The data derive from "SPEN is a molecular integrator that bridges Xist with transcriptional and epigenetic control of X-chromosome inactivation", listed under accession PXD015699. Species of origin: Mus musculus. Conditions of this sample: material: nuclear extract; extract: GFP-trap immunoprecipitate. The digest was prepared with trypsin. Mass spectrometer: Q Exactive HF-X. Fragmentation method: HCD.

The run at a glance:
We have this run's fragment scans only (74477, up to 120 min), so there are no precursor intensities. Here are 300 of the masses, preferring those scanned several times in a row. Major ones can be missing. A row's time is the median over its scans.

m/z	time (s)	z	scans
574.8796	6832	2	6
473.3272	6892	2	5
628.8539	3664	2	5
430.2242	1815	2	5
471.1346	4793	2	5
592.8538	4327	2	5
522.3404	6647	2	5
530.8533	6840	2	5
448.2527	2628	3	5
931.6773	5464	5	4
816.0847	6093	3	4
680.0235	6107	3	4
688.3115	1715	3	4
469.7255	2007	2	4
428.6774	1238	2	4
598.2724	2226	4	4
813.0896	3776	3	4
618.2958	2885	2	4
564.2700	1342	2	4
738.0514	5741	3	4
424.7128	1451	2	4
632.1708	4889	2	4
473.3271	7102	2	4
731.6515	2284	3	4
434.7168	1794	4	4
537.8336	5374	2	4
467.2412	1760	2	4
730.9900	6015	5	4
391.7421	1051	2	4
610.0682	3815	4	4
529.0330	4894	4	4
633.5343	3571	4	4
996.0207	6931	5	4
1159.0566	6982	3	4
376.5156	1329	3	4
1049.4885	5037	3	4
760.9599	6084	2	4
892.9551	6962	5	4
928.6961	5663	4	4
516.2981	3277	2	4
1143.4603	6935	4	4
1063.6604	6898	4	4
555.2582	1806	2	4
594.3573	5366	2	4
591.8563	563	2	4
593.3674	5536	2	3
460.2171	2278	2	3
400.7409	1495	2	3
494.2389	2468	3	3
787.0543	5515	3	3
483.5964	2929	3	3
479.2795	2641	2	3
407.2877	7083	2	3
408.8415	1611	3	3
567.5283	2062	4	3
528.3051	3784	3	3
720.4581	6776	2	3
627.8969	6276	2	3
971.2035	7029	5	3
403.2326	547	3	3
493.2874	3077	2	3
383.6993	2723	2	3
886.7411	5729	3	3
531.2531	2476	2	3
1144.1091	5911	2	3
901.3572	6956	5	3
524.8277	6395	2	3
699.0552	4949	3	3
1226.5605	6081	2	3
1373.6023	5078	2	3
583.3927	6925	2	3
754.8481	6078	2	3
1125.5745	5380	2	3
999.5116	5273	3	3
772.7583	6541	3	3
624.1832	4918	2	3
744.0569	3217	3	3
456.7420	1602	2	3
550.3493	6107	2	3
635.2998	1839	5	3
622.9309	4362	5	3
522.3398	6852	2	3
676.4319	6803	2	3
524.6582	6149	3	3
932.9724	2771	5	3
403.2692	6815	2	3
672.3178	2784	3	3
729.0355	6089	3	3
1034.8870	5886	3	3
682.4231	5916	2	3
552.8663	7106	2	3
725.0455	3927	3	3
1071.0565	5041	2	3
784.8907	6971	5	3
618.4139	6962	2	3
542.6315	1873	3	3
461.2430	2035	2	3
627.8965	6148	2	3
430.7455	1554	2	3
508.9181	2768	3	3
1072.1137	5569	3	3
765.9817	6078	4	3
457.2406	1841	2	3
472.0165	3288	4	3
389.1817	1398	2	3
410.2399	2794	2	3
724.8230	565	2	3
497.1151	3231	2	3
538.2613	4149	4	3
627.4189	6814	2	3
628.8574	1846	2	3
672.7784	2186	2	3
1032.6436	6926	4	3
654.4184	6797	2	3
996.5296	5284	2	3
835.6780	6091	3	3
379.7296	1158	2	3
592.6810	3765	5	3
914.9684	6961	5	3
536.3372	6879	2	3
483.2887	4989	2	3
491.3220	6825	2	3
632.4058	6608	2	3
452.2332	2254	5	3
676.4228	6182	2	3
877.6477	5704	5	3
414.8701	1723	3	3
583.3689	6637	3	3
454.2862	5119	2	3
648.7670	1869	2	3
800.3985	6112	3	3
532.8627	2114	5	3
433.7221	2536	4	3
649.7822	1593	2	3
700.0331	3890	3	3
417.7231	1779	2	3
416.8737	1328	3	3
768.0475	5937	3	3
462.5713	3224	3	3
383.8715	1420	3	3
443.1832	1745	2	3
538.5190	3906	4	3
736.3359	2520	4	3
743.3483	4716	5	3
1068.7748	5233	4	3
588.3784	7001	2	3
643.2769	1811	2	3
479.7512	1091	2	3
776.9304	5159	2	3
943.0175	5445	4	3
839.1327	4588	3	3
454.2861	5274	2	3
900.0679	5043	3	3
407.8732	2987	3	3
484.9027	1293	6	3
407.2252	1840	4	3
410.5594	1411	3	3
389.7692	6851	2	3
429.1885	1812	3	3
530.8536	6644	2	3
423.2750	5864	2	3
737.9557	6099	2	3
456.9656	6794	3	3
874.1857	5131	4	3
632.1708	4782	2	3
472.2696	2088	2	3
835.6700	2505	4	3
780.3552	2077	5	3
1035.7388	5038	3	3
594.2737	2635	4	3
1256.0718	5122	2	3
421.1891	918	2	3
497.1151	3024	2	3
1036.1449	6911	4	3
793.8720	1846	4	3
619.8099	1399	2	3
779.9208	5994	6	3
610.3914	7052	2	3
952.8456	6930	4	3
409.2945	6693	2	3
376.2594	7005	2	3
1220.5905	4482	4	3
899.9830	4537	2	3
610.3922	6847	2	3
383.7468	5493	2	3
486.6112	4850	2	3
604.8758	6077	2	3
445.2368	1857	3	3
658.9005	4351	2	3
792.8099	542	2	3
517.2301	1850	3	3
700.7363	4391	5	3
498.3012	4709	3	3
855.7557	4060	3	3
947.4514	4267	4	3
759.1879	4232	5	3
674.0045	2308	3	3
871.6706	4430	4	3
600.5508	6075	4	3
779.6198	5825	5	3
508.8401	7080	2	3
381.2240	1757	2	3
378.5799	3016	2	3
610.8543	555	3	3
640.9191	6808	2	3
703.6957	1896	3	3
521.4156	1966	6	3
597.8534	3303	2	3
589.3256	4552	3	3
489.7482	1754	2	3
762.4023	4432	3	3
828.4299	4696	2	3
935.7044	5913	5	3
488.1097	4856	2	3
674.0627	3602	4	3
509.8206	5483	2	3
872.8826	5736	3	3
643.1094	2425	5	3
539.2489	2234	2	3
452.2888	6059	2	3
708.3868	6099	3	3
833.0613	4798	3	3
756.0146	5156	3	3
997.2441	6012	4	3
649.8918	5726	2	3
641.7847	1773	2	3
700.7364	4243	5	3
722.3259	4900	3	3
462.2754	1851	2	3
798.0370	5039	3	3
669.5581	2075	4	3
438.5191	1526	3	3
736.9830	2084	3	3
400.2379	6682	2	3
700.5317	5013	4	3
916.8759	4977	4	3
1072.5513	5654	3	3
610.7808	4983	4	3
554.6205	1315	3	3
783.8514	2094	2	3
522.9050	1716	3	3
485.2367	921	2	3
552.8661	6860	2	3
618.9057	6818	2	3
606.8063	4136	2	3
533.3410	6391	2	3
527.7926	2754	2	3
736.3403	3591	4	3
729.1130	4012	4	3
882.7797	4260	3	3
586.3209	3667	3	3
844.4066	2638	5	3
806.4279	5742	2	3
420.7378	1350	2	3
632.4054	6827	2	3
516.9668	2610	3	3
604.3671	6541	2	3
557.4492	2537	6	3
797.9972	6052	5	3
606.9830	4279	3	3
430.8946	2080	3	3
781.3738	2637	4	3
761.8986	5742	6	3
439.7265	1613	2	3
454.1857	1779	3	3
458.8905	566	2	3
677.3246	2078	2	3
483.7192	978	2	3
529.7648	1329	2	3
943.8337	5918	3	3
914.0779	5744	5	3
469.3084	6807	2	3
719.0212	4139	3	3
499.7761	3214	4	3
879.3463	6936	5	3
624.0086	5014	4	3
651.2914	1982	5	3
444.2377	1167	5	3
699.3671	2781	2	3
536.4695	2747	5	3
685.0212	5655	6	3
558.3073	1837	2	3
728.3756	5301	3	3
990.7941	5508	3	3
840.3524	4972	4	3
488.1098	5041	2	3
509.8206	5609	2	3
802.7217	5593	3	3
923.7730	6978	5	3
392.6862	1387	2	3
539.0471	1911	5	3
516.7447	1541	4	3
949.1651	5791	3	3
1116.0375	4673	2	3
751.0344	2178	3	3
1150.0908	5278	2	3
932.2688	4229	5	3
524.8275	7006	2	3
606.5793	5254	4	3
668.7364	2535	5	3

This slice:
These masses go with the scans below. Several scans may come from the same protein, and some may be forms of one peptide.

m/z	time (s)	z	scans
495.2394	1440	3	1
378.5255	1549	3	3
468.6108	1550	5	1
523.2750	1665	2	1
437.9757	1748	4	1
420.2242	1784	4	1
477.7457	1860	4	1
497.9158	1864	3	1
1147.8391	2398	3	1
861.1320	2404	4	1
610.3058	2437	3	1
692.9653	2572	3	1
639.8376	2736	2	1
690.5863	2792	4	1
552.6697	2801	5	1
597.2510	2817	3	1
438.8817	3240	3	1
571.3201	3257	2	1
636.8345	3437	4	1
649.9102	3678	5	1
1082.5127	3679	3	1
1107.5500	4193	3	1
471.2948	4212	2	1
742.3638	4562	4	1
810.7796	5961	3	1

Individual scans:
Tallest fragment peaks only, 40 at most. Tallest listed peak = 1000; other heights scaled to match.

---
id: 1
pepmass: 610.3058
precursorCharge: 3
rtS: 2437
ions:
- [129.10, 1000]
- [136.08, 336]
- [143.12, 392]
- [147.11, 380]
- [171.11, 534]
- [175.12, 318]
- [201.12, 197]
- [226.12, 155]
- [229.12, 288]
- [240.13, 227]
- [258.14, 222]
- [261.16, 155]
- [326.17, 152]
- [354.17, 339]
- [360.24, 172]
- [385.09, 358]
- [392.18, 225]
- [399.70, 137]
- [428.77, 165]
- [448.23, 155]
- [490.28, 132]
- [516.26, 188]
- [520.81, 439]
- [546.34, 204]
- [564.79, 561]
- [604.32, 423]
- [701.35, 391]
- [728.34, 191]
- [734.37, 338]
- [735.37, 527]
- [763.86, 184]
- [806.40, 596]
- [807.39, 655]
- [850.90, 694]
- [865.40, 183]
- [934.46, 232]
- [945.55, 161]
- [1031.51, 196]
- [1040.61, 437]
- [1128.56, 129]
Peptide candidates:
  KEEKADPPQAMNALMR | 99%
From: Interleukin enhancer-binding factor 3 (Ilf3, Q9Z1X4)
Peak identities:
y1: 175.12
int(PQ): 226.12
b2-H2O: 240.13
b2: 258.14
b7++: 399.70
b8++: 448.23
y4: 490.28
y9++: 516.26
y10++: 564.79
y5: 604.32
b6: 701.35
y6: 735.37
y7: 806.40
y8: 934.46
y9: 1031.51
y10: 1128.56

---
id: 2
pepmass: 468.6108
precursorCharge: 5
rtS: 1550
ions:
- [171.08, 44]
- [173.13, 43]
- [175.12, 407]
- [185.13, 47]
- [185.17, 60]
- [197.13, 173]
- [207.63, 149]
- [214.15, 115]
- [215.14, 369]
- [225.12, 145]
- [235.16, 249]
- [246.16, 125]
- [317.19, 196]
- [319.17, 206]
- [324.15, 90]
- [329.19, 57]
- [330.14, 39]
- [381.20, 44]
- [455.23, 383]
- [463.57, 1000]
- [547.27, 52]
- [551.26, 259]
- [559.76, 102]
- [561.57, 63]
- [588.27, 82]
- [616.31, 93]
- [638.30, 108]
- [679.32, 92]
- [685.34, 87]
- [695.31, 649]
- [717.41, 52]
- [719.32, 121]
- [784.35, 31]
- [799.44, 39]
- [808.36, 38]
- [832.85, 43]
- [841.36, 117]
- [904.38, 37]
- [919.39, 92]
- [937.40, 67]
Peptide candidates:
  SRHHEMPREYNEDEDPAAR | 90%
From: Protein Red (Ik, Q9Z1M8)
Peak identities:
y1: 175.12
y4++: 207.63
y2: 246.16
y3: 317.19
b5++: 324.15
b3: 381.20
b11++: 719.32
b13-NH3++: 832.85
b13++: 841.36

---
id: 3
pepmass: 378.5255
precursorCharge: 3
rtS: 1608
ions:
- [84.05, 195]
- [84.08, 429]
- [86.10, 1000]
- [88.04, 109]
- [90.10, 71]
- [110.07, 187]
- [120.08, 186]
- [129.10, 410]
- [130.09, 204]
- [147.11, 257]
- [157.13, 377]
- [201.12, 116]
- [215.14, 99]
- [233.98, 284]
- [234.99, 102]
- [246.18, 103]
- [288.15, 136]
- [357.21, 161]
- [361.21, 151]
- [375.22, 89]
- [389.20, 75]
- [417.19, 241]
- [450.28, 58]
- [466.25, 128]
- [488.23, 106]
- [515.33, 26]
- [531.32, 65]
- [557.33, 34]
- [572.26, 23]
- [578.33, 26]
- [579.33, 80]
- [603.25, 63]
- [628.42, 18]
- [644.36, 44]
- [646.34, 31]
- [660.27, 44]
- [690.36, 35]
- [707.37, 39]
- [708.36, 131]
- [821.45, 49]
Peptide candidates:
  RMEADGVEVK | 99%
From: Protein Red (Ik, Q9Z1M8)
Peak identities:
immonium E-H2O: 84.05
immonium K-NH3: 84.08
immonium D: 88.04
y1-H2O: 129.10
y1-NH3: 130.09
y1: 147.11
y2: 246.18
b2: 288.15
y3-H2O: 357.21
y3: 375.22
a3: 389.20
b3: 417.19
b4: 488.23
y5: 531.32
b5: 603.25
y6: 646.34
b6: 660.27

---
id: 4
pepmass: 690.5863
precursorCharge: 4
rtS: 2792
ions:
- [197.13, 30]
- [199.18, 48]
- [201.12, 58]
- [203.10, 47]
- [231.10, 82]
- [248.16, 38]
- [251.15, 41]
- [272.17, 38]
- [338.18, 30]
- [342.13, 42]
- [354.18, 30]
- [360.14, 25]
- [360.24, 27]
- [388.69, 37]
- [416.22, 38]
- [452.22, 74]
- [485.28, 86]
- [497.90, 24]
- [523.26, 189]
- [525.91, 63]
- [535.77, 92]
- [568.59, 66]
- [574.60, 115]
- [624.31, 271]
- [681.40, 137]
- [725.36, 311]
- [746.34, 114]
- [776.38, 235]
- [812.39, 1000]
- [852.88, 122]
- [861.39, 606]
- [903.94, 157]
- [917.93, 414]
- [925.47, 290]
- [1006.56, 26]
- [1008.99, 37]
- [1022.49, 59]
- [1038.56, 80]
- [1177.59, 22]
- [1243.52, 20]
Peptide candidates:
  ERRDGVNKDYEETELISTTANYR | 90%
From: Protein Red (Ik, Q9Z1M8)
Peak identities:
int(IS): 201.12
int(TT): 203.10
int(ET): 231.10
y2: 338.18
int(EET-H2O): 342.13
y6-H2O++: 354.18
int(EET): 360.14
y3: 452.22
b12+++: 497.90
y4: 523.26
b9++: 535.77
b14+++: 574.60
y5: 624.31
y6: 725.36
b12++: 746.34
y7: 812.39
b14-NH3++: 852.88
b14++: 861.39
b15++: 917.93
y8: 925.47
b17-H2O++: 1008.99
y9: 1038.56

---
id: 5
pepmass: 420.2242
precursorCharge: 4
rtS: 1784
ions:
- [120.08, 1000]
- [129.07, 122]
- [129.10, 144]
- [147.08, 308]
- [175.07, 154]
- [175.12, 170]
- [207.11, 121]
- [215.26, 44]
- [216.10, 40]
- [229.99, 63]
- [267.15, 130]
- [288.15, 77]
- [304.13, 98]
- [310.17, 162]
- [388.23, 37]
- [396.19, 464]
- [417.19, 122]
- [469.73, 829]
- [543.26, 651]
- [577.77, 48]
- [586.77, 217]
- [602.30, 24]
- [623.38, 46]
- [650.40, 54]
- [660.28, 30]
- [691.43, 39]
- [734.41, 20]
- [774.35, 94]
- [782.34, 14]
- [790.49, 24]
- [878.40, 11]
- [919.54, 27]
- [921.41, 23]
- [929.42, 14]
Compared with scan 3, this peptide measures about 544.31 Da heavier. The peaks in common include that scan's b2, b3 and b6. Moved by the same mass: scan 3's y1 to 691.43 (y5 here), y2 to 790.49 (y6 here), y3 to 919.54 (y7 here).
Peptide candidates:
  RMEADGVEVKRPKY | 90%
From: Protein Red (Ik, Q9Z1M8)
Peak identities:
y2-NH3++: 147.08
b2: 288.15
b3: 417.19
b6: 660.28
y5: 691.43
y6: 790.49
y7: 919.54

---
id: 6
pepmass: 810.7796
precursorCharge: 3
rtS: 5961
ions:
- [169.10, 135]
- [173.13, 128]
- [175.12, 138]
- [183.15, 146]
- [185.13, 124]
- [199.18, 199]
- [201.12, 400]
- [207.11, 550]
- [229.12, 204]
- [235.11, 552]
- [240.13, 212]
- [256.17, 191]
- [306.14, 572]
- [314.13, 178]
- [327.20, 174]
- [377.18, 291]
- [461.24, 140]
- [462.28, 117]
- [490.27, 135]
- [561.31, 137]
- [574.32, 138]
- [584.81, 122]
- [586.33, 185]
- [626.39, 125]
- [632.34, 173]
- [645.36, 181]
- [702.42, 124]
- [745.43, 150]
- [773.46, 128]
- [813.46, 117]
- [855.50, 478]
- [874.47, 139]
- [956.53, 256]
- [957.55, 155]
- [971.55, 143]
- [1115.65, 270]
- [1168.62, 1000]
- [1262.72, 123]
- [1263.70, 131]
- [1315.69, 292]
Peptide candidates:
  AYAALAALEKLFPDTPLALEANK | 99%
From: Interleukin enhancer-binding factor 3 (Ilf3, Q9Z1X4)
Peak identities:
int(AL): 185.13
a2: 207.11
b2: 235.11
int(AAL): 256.17
b3: 306.14
int(PDT): 314.13
int(AALA): 327.20
b4: 377.18
y4: 461.24
a5: 462.28
b5: 490.27
b6: 561.31
y5: 574.32
y11++: 584.81
b7: 632.34
y6: 645.36
b8: 745.43
y8: 855.50
b9: 874.47
y9: 956.53
b11: 1115.65
y11: 1168.62
b12: 1262.72
y12: 1315.69

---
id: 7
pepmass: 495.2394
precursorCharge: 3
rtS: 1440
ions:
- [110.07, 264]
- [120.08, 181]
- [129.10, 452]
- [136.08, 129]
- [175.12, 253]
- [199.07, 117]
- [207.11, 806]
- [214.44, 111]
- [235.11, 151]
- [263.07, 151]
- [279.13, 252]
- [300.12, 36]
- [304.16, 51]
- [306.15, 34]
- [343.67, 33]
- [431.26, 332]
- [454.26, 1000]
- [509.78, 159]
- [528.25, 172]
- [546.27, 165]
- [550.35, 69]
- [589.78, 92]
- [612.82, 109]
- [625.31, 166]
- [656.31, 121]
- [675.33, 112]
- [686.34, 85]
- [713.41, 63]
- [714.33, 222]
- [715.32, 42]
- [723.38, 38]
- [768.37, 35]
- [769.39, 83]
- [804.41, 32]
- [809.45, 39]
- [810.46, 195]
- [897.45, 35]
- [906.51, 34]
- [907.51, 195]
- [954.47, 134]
Peptide candidates:
  SFASHGQLQSHER | 99%
From: RIKEN cDNA A630089N07 gene (A630089N07Rik, A0A338P6Q3)
Peak identities:
immonium H: 110.07
immonium F: 120.08
y1: 175.12
a2: 207.11
b2: 235.11
y2: 304.16
b3: 306.15
y4: 528.25
y9++: 546.27
y10++: 589.78
y11++: 625.31
y5: 656.31
b7: 715.32
y6: 769.39
y7: 897.45
y8: 954.47

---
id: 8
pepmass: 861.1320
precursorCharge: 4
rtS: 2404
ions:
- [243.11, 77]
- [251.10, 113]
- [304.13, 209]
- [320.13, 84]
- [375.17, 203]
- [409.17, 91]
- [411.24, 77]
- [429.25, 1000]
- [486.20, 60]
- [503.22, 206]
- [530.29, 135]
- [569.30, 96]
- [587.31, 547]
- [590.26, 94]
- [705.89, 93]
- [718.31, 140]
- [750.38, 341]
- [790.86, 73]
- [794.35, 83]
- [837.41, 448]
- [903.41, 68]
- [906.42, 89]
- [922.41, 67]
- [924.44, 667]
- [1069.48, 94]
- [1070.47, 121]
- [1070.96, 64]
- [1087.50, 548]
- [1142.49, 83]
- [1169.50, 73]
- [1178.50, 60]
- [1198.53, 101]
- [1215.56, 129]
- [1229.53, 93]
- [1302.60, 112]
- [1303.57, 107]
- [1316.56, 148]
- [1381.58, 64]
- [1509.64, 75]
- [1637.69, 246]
Peptide candidates:
  ASYSSGYQSHQGQQQPYNQSQYSSYGTPQGK | 90%
From: Interleukin enhancer-binding factor 3 (Ilf3, Q9Z1X4)
Peak identities:
int(NQ): 243.11
int(SY): 251.10
b3-H2O: 304.13
int(PYN): 375.17
b4: 409.17
y4-H2O: 411.24
y4: 429.25
int(QPYN): 503.22
y5: 530.29
y6-H2O: 569.30
y6: 587.31
int(PYNQS): 590.26
int(PYNQSQ): 718.31
y7: 750.38
y8: 837.41
y9-H2O: 906.42
y9: 924.44
y10: 1087.50
y11-NH3: 1198.53
y11: 1215.56
y12: 1302.60
b13: 1381.58
b14: 1509.64
b15: 1637.69

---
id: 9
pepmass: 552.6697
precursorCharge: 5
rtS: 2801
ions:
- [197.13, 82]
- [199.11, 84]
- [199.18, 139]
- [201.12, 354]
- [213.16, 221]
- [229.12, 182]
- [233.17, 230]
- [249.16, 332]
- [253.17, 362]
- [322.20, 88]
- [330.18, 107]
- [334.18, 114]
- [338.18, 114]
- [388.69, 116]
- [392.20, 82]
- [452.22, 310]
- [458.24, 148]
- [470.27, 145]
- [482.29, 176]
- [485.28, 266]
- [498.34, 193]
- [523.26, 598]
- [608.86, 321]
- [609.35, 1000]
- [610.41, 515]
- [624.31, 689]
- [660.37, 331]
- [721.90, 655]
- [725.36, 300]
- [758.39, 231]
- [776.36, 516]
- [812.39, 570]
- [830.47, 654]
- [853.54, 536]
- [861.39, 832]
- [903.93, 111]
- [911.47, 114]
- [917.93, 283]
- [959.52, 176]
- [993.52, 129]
Same neutral mass as scan 4, at another charge and at about the same time. Recurring here: that scan's b14++, b15++, y2, y3, y4, y5, y6 and y7.
Peptide candidates:
  ERRDGVNKDYEETELISTTANYR | 90%
From: Protein Red (Ik, Q9Z1M8)
Peak identities:
y2: 338.18
y3: 452.22
y4: 523.26
y5: 624.31
y6: 725.36
y7: 812.39
b14++: 861.39
b15++: 917.93

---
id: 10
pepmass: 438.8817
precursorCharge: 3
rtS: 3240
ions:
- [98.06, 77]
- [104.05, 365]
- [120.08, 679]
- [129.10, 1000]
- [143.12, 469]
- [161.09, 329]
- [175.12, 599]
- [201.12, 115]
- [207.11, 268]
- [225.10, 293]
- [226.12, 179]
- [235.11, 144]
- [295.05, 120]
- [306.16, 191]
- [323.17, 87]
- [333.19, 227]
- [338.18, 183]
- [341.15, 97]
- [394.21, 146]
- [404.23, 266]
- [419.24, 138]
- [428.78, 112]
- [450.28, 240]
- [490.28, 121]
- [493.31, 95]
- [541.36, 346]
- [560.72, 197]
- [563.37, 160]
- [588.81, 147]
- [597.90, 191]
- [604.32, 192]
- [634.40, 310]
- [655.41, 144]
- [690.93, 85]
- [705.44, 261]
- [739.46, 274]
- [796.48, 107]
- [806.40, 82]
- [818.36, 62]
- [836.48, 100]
Compared with scan 1, the neutral mass is about 514.27 Da lighter. The peaks in common include that scan's y1, y4, y5 and y7.
Peptide candidates:
  ADPPQAMNALMR | 99%
From: Interleukin enhancer-binding factor 3 (Ilf3, Q9Z1X4)
Peak identities:
immonium M: 104.05
y1: 175.12
y2: 306.16
y3: 419.24
y4: 490.28
y5: 604.32
y7: 806.40
Probably co-isolated: TSFDKPDQMAALFKR/4 at m/z 439.48, with y3 450.28, y4 563.37, y5 634.40, y6 705.44, y7 836.48

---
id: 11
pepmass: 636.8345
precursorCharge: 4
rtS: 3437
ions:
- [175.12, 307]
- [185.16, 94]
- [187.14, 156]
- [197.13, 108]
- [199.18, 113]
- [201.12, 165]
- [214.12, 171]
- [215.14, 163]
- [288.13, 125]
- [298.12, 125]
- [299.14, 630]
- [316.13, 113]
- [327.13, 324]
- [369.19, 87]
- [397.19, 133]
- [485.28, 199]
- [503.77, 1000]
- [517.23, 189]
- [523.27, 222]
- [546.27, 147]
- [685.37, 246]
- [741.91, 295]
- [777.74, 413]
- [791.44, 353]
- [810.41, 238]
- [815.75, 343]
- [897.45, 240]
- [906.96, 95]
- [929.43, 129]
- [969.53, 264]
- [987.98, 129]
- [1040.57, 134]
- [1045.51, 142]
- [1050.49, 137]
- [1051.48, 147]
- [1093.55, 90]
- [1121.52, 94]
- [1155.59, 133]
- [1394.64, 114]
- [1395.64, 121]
Peptide candidates: none found

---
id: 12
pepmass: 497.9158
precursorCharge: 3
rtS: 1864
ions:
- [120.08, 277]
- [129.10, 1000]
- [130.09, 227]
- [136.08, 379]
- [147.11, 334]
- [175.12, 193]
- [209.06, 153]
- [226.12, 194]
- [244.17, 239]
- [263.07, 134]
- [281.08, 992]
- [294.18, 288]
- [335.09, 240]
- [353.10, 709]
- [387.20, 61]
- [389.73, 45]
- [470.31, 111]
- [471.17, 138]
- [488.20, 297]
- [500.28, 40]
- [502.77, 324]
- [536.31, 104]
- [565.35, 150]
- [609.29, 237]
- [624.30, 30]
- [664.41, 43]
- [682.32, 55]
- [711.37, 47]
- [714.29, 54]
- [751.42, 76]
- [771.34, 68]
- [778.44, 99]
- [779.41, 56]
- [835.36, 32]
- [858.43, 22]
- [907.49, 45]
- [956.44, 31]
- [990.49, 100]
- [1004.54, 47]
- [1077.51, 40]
Peptide candidates:
  KDEDPENKIEFK | 99%
From: Protein Red (Ik, Q9Z1M8)
Peak identities:
immonium F: 120.08
y1-H2O: 129.10
y1-NH3: 130.09
y1: 147.11
b2-H2O: 226.12
y2: 294.18
y6++: 389.73
b4-NH3: 471.17
b4: 488.20
y8++: 502.77
y4: 536.31
y5: 664.41
y11++: 682.32
int(PENKIE): 711.37
b6: 714.29
y6: 778.44
y7: 907.49
b8: 956.44
y8: 1004.54

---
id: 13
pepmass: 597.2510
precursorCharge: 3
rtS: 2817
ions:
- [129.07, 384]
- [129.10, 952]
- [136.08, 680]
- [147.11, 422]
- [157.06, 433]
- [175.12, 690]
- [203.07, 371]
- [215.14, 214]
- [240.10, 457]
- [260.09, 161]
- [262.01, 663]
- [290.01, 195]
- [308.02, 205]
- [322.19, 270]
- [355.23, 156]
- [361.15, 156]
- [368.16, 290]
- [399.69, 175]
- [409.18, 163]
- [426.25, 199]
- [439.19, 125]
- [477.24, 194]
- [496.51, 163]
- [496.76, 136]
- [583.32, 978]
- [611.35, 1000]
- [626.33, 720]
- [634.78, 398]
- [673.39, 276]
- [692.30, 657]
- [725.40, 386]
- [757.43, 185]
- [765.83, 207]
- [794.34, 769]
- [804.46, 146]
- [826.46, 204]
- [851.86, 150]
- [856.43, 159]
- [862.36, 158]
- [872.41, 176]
Peptide candidates:
  SDGFDEESQRDYWR | 90%
From: NKAP domain containing 1 (Nkapd1, E9PUQ3)
Peak identities:
immonium Y: 136.08
y1: 175.12
b2: 203.07
b3: 260.09
y9++: 634.78
y10++: 692.30
y11++: 765.83
y12++: 794.34
y13++: 851.86

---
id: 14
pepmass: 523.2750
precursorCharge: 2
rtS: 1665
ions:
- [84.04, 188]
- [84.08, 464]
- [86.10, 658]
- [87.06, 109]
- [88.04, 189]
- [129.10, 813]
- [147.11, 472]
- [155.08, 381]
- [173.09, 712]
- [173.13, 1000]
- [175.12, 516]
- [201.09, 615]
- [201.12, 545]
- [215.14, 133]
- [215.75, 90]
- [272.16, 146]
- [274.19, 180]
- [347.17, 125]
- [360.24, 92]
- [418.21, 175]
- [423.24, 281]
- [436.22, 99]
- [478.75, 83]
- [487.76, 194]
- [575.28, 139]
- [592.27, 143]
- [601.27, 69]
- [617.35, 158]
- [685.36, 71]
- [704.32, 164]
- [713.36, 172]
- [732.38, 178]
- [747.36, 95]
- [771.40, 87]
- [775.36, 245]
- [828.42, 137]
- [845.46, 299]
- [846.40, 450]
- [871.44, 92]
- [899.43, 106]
Peptide candidates:
  AELDRQWK | 99%
From: Protein Red (Ik, Q9Z1M8)
Peak identities:
immonium E-H2O: 84.04
immonium K-NH3: 84.08
immonium L/I: 86.10
immonium D: 88.04
y1-H2O: 129.10
y1: 147.11
a2: 173.09
b2: 201.09
y6++: 423.24
y7-H2O++: 478.75
y7++: 487.76
y4: 617.35
a6: 685.36
b6: 713.36
y5: 732.38
y6: 845.46
a7: 871.44
b7: 899.43

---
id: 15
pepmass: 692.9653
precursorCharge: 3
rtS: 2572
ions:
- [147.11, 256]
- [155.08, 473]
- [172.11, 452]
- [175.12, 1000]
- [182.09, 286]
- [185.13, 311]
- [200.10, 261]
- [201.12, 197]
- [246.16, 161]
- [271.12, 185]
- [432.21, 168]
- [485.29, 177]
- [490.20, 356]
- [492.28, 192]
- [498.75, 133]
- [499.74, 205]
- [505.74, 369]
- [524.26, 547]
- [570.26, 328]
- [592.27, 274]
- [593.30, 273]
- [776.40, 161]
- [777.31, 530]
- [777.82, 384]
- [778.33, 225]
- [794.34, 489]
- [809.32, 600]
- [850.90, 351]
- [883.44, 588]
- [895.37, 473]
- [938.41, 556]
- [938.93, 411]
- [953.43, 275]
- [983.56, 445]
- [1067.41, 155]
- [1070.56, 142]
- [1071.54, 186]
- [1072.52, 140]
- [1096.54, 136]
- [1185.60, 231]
Relative to scan 13, this peptide measures about 287.14 Da heavier. The peaks in common include that scan's y1 and y12++. Moved by the same mass: scan 13's b2 to 490.20 (b4 here).
Peptide candidates:
  MRSDGFDEESQRDYWR | 90%
From: NKAP domain containing 1 (Nkapd1, E9PUQ3)
Peak identities:
y1: 175.12
b2-NH3: 271.12
b4: 490.20
y7++: 505.74
y3: 524.26
y8++: 570.26
b13++: 777.31
y12++: 794.34
b7: 809.32
y14++: 895.37
b9: 1067.41

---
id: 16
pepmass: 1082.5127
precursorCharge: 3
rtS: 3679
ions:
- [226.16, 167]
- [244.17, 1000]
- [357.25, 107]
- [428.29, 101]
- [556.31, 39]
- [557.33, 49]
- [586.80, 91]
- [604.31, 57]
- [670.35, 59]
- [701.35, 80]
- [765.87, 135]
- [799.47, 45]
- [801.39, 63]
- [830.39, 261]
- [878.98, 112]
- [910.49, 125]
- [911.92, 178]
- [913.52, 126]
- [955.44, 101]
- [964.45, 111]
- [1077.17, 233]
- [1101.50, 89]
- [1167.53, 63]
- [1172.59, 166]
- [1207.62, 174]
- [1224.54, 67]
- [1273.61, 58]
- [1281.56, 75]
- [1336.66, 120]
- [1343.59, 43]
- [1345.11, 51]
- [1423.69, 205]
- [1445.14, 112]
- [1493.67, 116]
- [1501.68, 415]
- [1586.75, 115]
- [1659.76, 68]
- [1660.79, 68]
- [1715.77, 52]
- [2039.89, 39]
Peptide candidates:
  KGPLGRWDFDTQEEYSEYMNNKEALPK | 99%
From: Protein Red (Ik, Q9Z1M8)
Peak identities:
y2-H2O: 226.16
y2: 244.17
y3: 357.25
y4: 428.29
y5: 557.33
b10++: 586.80
y10++: 604.31
b12++: 701.35
b13++: 765.87
y7: 799.47
b14++: 830.39
b8: 910.49
b15++: 911.92
y8: 913.52
b16++: 955.44
b18++: 1101.50
b10: 1172.59
y10: 1207.62
b11: 1273.61
y11: 1336.66
b22++: 1345.11
y12: 1423.69
b24++: 1445.14
b25++: 1501.68
y13: 1586.75
b14: 1659.76
y14: 1715.77

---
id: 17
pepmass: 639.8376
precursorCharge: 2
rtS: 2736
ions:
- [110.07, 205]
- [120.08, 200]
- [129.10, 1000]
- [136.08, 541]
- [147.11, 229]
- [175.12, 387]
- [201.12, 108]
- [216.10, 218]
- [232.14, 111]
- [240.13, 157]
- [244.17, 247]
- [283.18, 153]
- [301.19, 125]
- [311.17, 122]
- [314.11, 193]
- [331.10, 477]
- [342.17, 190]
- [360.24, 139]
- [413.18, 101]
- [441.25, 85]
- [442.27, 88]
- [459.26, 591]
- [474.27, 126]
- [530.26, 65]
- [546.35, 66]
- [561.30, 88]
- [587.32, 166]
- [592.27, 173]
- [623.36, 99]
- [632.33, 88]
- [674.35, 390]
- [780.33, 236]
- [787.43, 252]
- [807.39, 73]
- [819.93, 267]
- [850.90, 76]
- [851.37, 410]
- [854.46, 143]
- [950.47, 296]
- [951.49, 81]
Peptide candidates:
  AGSLYLSGAPGTGK | 90%
From: Cell division control protein 6 homolog (Cdc6, O89033)
Peak identities:
y1-H2O: 129.10
immonium Y: 136.08
y1: 147.11
b3: 216.10
b4-H2O: 311.17
y5-H2O: 441.25
y5: 459.26
y7: 587.32
y8: 674.35
y9: 787.43

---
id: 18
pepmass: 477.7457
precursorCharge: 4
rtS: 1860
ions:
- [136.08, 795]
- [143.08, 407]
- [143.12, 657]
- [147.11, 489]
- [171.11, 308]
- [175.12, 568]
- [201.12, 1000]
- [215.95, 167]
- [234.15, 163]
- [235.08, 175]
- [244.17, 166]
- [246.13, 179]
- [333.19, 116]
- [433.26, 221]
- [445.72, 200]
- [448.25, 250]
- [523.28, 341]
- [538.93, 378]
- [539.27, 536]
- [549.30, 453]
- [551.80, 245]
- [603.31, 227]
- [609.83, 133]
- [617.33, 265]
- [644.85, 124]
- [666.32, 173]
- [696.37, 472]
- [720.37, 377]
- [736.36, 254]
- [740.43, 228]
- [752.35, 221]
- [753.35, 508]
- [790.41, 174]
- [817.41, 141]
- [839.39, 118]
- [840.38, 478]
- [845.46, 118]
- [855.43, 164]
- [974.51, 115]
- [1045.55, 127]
Peptide candidates:
  FKETNDKAELDRQWK | 90%
From: Protein Red (Ik, Q9Z1M8)
Peak identities:
y1: 147.11
y2: 333.19
y8++: 523.28
y10++: 644.85
y6: 845.46
y7: 974.51
y8: 1045.55

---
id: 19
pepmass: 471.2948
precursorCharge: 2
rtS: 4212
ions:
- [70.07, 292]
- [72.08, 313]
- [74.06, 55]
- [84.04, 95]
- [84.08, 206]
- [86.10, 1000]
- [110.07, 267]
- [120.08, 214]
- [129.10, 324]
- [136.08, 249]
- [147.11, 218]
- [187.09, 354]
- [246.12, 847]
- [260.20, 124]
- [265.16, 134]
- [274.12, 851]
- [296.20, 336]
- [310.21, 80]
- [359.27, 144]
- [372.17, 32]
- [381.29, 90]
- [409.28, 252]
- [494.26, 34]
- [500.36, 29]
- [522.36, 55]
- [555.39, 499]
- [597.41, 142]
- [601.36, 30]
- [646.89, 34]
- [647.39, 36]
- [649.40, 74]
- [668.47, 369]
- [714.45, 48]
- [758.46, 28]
Peptide candidates:
  SWLPVVIK | 99%
From: T-cell leukemia/lymphoma protein 1A (Tcl1a, P56280)
Peak identities:
immonium P: 70.07
immonium V: 72.08
immonium K-NH3: 84.08
immonium L/I: 86.10
y1-H2O: 129.10
y1: 147.11
a2: 246.12
y2: 260.20
b2: 274.12
int(PVV): 296.20
int(LPV): 310.21
y3: 359.27
int(LPVV): 409.28
y5: 555.39
y6: 668.47

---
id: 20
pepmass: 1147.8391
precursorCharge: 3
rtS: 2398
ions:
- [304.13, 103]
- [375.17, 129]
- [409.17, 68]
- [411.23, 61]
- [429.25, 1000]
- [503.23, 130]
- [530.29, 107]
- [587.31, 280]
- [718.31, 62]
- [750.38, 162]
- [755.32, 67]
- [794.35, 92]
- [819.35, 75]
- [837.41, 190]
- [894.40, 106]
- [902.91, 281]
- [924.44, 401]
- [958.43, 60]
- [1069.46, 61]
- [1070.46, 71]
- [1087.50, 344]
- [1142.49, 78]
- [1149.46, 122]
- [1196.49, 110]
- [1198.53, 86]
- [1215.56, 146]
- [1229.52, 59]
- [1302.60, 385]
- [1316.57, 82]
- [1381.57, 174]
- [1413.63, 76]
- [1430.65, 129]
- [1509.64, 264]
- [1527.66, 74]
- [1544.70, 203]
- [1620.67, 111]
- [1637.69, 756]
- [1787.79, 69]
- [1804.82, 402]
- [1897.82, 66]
Same neutral mass as scan 8, at another charge and at about the same time. The peaks in common include that scan's y5, y6, y7, y8, y9, y10, y11 and y12.
Peptide candidates:
  ASYSSGYQSHQGQQQPYNQSQYSSYGTPQGK | 99%
From: Interleukin enhancer-binding factor 3 (Ilf3, Q9Z1X4)
Peak identities:
b3-H2O: 304.13
int(PYN): 375.17
b4: 409.17
y4-H2O: 411.23
y4: 429.25
int(QPYN): 503.23
y5: 530.29
y6: 587.31
int(PYNQSQ): 718.31
y7: 750.38
b14++: 755.32
b15++: 819.35
y8: 837.41
y16-NH3++: 894.40
y16++: 902.91
y9: 924.44
y17-NH3++: 958.43
b19++: 1070.46
y10: 1087.50
b11: 1196.49
y11-NH3: 1198.53
y11: 1215.56
y12: 1302.60
b13: 1381.57
y13-NH3: 1413.63
y13: 1430.65
b14: 1509.64
y14-NH3: 1527.66
y14: 1544.70
b15-NH3: 1620.67
b15: 1637.69
y16-NH3: 1787.79
y16: 1804.82
b17: 1897.82

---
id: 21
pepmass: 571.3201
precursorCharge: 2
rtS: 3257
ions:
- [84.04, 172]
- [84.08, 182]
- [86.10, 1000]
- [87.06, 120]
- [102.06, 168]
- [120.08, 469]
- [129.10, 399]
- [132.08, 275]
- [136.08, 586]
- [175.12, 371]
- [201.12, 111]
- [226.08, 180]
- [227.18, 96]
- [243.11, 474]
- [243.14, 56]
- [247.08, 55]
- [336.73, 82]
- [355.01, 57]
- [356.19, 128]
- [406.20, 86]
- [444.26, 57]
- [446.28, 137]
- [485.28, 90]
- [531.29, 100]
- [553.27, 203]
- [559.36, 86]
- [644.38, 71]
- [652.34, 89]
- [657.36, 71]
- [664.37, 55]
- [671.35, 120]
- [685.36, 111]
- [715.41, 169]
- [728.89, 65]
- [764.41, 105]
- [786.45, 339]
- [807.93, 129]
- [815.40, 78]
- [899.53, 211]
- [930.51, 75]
Peptide candidates:
  NQIAAILQDR | 99%
From: Cell division control protein 6 homolog (Cdc6, O89033)
Peak identities:
immonium Q-NH3: 84.04
immonium L/I: 86.10
a1: 87.06
y1: 175.12
b2-NH3: 226.08
int(IL): 227.18
b2: 243.11
b3: 356.19
y4: 531.29
y5: 644.38
y6: 715.41
y7: 786.45
y8: 899.53

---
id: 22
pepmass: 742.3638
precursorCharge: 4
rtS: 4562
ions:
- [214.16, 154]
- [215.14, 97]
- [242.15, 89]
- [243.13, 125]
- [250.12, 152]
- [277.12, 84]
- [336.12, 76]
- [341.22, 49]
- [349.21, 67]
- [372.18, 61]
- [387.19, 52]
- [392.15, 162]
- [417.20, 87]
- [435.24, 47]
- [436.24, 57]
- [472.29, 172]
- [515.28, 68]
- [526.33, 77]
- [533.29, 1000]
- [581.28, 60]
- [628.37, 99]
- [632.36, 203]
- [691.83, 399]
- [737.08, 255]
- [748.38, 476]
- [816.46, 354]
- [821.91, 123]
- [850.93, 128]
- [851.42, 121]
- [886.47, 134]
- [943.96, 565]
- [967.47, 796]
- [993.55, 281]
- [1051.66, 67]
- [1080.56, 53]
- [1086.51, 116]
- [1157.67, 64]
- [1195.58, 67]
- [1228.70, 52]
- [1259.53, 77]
Peptide candidates:
  LEEKKPPEADMNIFEDIGDYVPSTTK | 99%
From: Protein Red (Ik, Q9Z1M8)
Peak identities:
a2: 215.14
b2: 243.13
int(FE): 277.12
int(GDY): 336.12
y3: 349.21
b3: 372.18
int(EEK): 387.19
int(FED): 392.15
y4: 436.24
y5-H2O: 515.28
y5: 533.29
b5: 628.37
y6: 632.36
b12++: 691.83
b13++: 748.38
b14++: 821.91
y9: 967.47
y10: 1080.56
b19++: 1086.51
y11: 1195.58
Probably co-isolated: QLVDTTVELANKVGAAEIISR/3 at m/z 743.08, with b2 242.15, b3 341.22, y8 816.46, y11 1157.67, y12 1228.70

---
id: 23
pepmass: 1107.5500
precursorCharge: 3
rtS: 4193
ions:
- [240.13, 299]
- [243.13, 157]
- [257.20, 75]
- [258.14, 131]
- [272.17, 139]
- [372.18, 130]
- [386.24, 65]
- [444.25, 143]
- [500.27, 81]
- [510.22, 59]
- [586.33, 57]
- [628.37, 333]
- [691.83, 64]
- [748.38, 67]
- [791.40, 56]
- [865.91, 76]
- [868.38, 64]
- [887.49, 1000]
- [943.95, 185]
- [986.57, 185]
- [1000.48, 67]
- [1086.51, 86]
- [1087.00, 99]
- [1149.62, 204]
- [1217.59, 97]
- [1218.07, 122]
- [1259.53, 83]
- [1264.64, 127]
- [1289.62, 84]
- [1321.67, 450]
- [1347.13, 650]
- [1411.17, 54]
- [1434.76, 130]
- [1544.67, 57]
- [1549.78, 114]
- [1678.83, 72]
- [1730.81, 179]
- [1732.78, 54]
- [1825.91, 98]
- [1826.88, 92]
Against scan 22, the neutral mass is about 354.20 Da heavier. The peaks in common include scan 22's b2, b3, b5, b12++, b13++ and b19++. Moved by the same mass: that scan's y5 to 887.49 (y8 here), y6 to 986.57 (y9 here), y9 to 1321.67 (y12 here), y10 to 1434.76 (y13 here), y11 to 1549.78 (y14 here).
Peptide candidates:
  LEEKKPPEADMNIFEDIGDYVPSTTKTPR | 99%
From: Protein Red (Ik, Q9Z1M8)
Peak identities:
int(EK-H2O): 240.13
b2: 243.13
int(KK): 257.20
int(EK): 258.14
y2: 272.17
b3: 372.18
int(EKK): 386.24
y8++: 444.25
b4: 500.27
int(PPEAD): 510.22
b5: 628.37
b12++: 691.83
b13++: 748.38
y8: 887.49
b16++: 943.95
y9: 986.57
b17++: 1000.48
b19++: 1086.51
y10: 1149.62
y11: 1264.64
y23-H2O++: 1289.62
y12: 1321.67
y24++: 1347.13
y13: 1434.76
y14: 1549.78
y15: 1678.83
y16: 1825.91

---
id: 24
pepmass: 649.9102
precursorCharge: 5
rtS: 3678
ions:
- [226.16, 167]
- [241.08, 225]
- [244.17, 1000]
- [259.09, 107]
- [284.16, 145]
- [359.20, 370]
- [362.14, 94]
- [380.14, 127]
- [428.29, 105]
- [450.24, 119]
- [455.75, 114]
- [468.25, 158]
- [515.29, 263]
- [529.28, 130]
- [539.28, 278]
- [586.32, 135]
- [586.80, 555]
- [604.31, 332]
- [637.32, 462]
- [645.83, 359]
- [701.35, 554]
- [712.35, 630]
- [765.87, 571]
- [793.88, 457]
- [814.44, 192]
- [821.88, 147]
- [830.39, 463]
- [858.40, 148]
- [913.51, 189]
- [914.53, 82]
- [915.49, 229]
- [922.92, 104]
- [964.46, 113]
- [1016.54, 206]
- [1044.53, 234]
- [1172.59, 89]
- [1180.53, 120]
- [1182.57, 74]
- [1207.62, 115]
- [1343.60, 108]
Same neutral mass as scan 16, in a different charge state and at about the same time. The peaks in common include scan 16's b12++, b13++, b14++, y2, y4, y8, y10 and y10++.
Peptide candidates:
  KGPLGRWDFDTQEEYSEYMNNKEALPK | 99%
From: Protein Red (Ik, Q9Z1M8)
Peak identities:
y2-H2O: 226.16
int(EE-H2O): 241.08
y2: 244.17
int(EE): 259.09
int(EYS-H2O): 362.14
int(EYS): 380.14
y4: 428.29
b8++: 455.75
b9++: 529.28
b10++: 586.80
y10++: 604.31
b11++: 637.32
b12++: 701.35
y12++: 712.35
b13++: 765.87
y13++: 793.88
b14-NH3++: 821.88
b14++: 830.39
y14++: 858.40
y8: 913.51
y15++: 922.92
b10: 1172.59
y10: 1207.62

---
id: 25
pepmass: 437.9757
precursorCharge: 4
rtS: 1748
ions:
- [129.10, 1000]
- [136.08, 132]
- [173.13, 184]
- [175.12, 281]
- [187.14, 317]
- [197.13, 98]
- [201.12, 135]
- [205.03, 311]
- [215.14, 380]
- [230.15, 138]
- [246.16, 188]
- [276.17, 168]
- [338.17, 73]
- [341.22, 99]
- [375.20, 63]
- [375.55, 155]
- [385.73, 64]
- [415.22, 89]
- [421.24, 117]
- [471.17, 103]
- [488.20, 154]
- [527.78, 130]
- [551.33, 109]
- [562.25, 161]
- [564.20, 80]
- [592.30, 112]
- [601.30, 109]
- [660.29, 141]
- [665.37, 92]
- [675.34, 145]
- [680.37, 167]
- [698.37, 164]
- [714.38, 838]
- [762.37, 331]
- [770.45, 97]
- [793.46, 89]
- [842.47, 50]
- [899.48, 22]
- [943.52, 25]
Relative to scan 12, this peptide measures about 257.15 Da heavier. Shared peaks include that scan's b4. Moved by the same mass: scan 12's y2 to 551.33 (y4 here), y4 to 793.46 (y6 here).
Peptide candidates:
  KDEDPENKIEFKTR | 90%
From: Protein Red (Ik, Q9Z1M8)
Peak identities:
y1: 175.12
y2: 276.17
y10+++: 421.24
b4-NH3: 471.17
b4: 488.20
y4: 551.33
y5: 680.37
y6: 793.46

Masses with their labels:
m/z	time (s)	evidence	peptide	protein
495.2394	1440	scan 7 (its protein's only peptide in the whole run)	SFASHGQLQSHER	RIKEN cDNA A630089N07 gene (A0A338P6Q3) (rests on one peptide)
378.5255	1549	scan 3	RMEADGVEVK	Ik
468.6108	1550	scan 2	SRHHEMPREYNEDEDPAAR	Ik
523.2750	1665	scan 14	AELDRQWK	Ik
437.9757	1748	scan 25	KDEDPENKIEFKTR	Ik
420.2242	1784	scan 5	RMEADGVEVKRPKY	Ik
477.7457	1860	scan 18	FKETNDKAELDRQWK	Ik
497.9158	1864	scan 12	KDEDPENKIEFK	Ik
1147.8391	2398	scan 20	ASYSSGYQSHQGQQQPYNQSQYSSYGTPQGK	Ilf3
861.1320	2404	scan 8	ASYSSGYQSHQGQQQPYNQSQYSSYGTPQGK	Ilf3
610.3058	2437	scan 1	KEEKADPPQAMNALMR	Ilf3
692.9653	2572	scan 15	MRSDGFDEESQRDYWR	Nkapd1
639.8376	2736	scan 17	AGSLYLSGAPGTGK	Cdc6
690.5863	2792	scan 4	ERRDGVNKDYEETELISTTANYR	Ik
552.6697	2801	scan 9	ERRDGVNKDYEETELISTTANYR	Ik
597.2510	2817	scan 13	SDGFDEESQRDYWR	Nkapd1
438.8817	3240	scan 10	ADPPQAMNALMR	Ilf3
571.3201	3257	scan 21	NQIAAILQDR	Cdc6
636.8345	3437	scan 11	not assigned	-
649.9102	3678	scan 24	KGPLGRWDFDTQEEYSEYMNNKEALPK	Ik
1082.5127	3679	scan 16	KGPLGRWDFDTQEEYSEYMNNKEALPK	Ik
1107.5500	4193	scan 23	LEEKKPPEADMNIFEDIGDYVPSTTKTPR	Ik
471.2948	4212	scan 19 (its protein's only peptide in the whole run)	SWLPVVIK	Tcl1a (rests on one peptide)
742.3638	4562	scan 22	LEEKKPPEADMNIFEDIGDYVPSTTK	Ik
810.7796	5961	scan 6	AYAALAALEKLFPDTPLALEANK	Ilf3

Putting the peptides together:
- Scans 1, 6, 8, 10 and 20: 4 peptides of Interleukin enhancer-binding factor 3 (Ilf3, Q9Z1X4). These scans cover residues 393-408, 578-600 and 744-774 of its 898 residues.
- Scans 2, 3, 4, 5, 9, 12, 14, 16, 18, 22, 23, 24 and 25: 11 peptides of Protein Red (Ik, Q9Z1M8). These scans cover residues 55-73, 105-127, 198-211, 306-334, 475-501, 519-533 and 544-557 of its 557 residues.
- Scans 13 and 15: 2 peptides of NKAP domain containing 1 (Nkapd1, E9PUQ3). These scans cover residues 59-74 of its 292 residues.
- Scans 17 and 21: 2 peptides of Cell division control protein 6 homolog (Cdc6, O89033). These scans cover residues 197-210 and 351-360 of its 562 residues.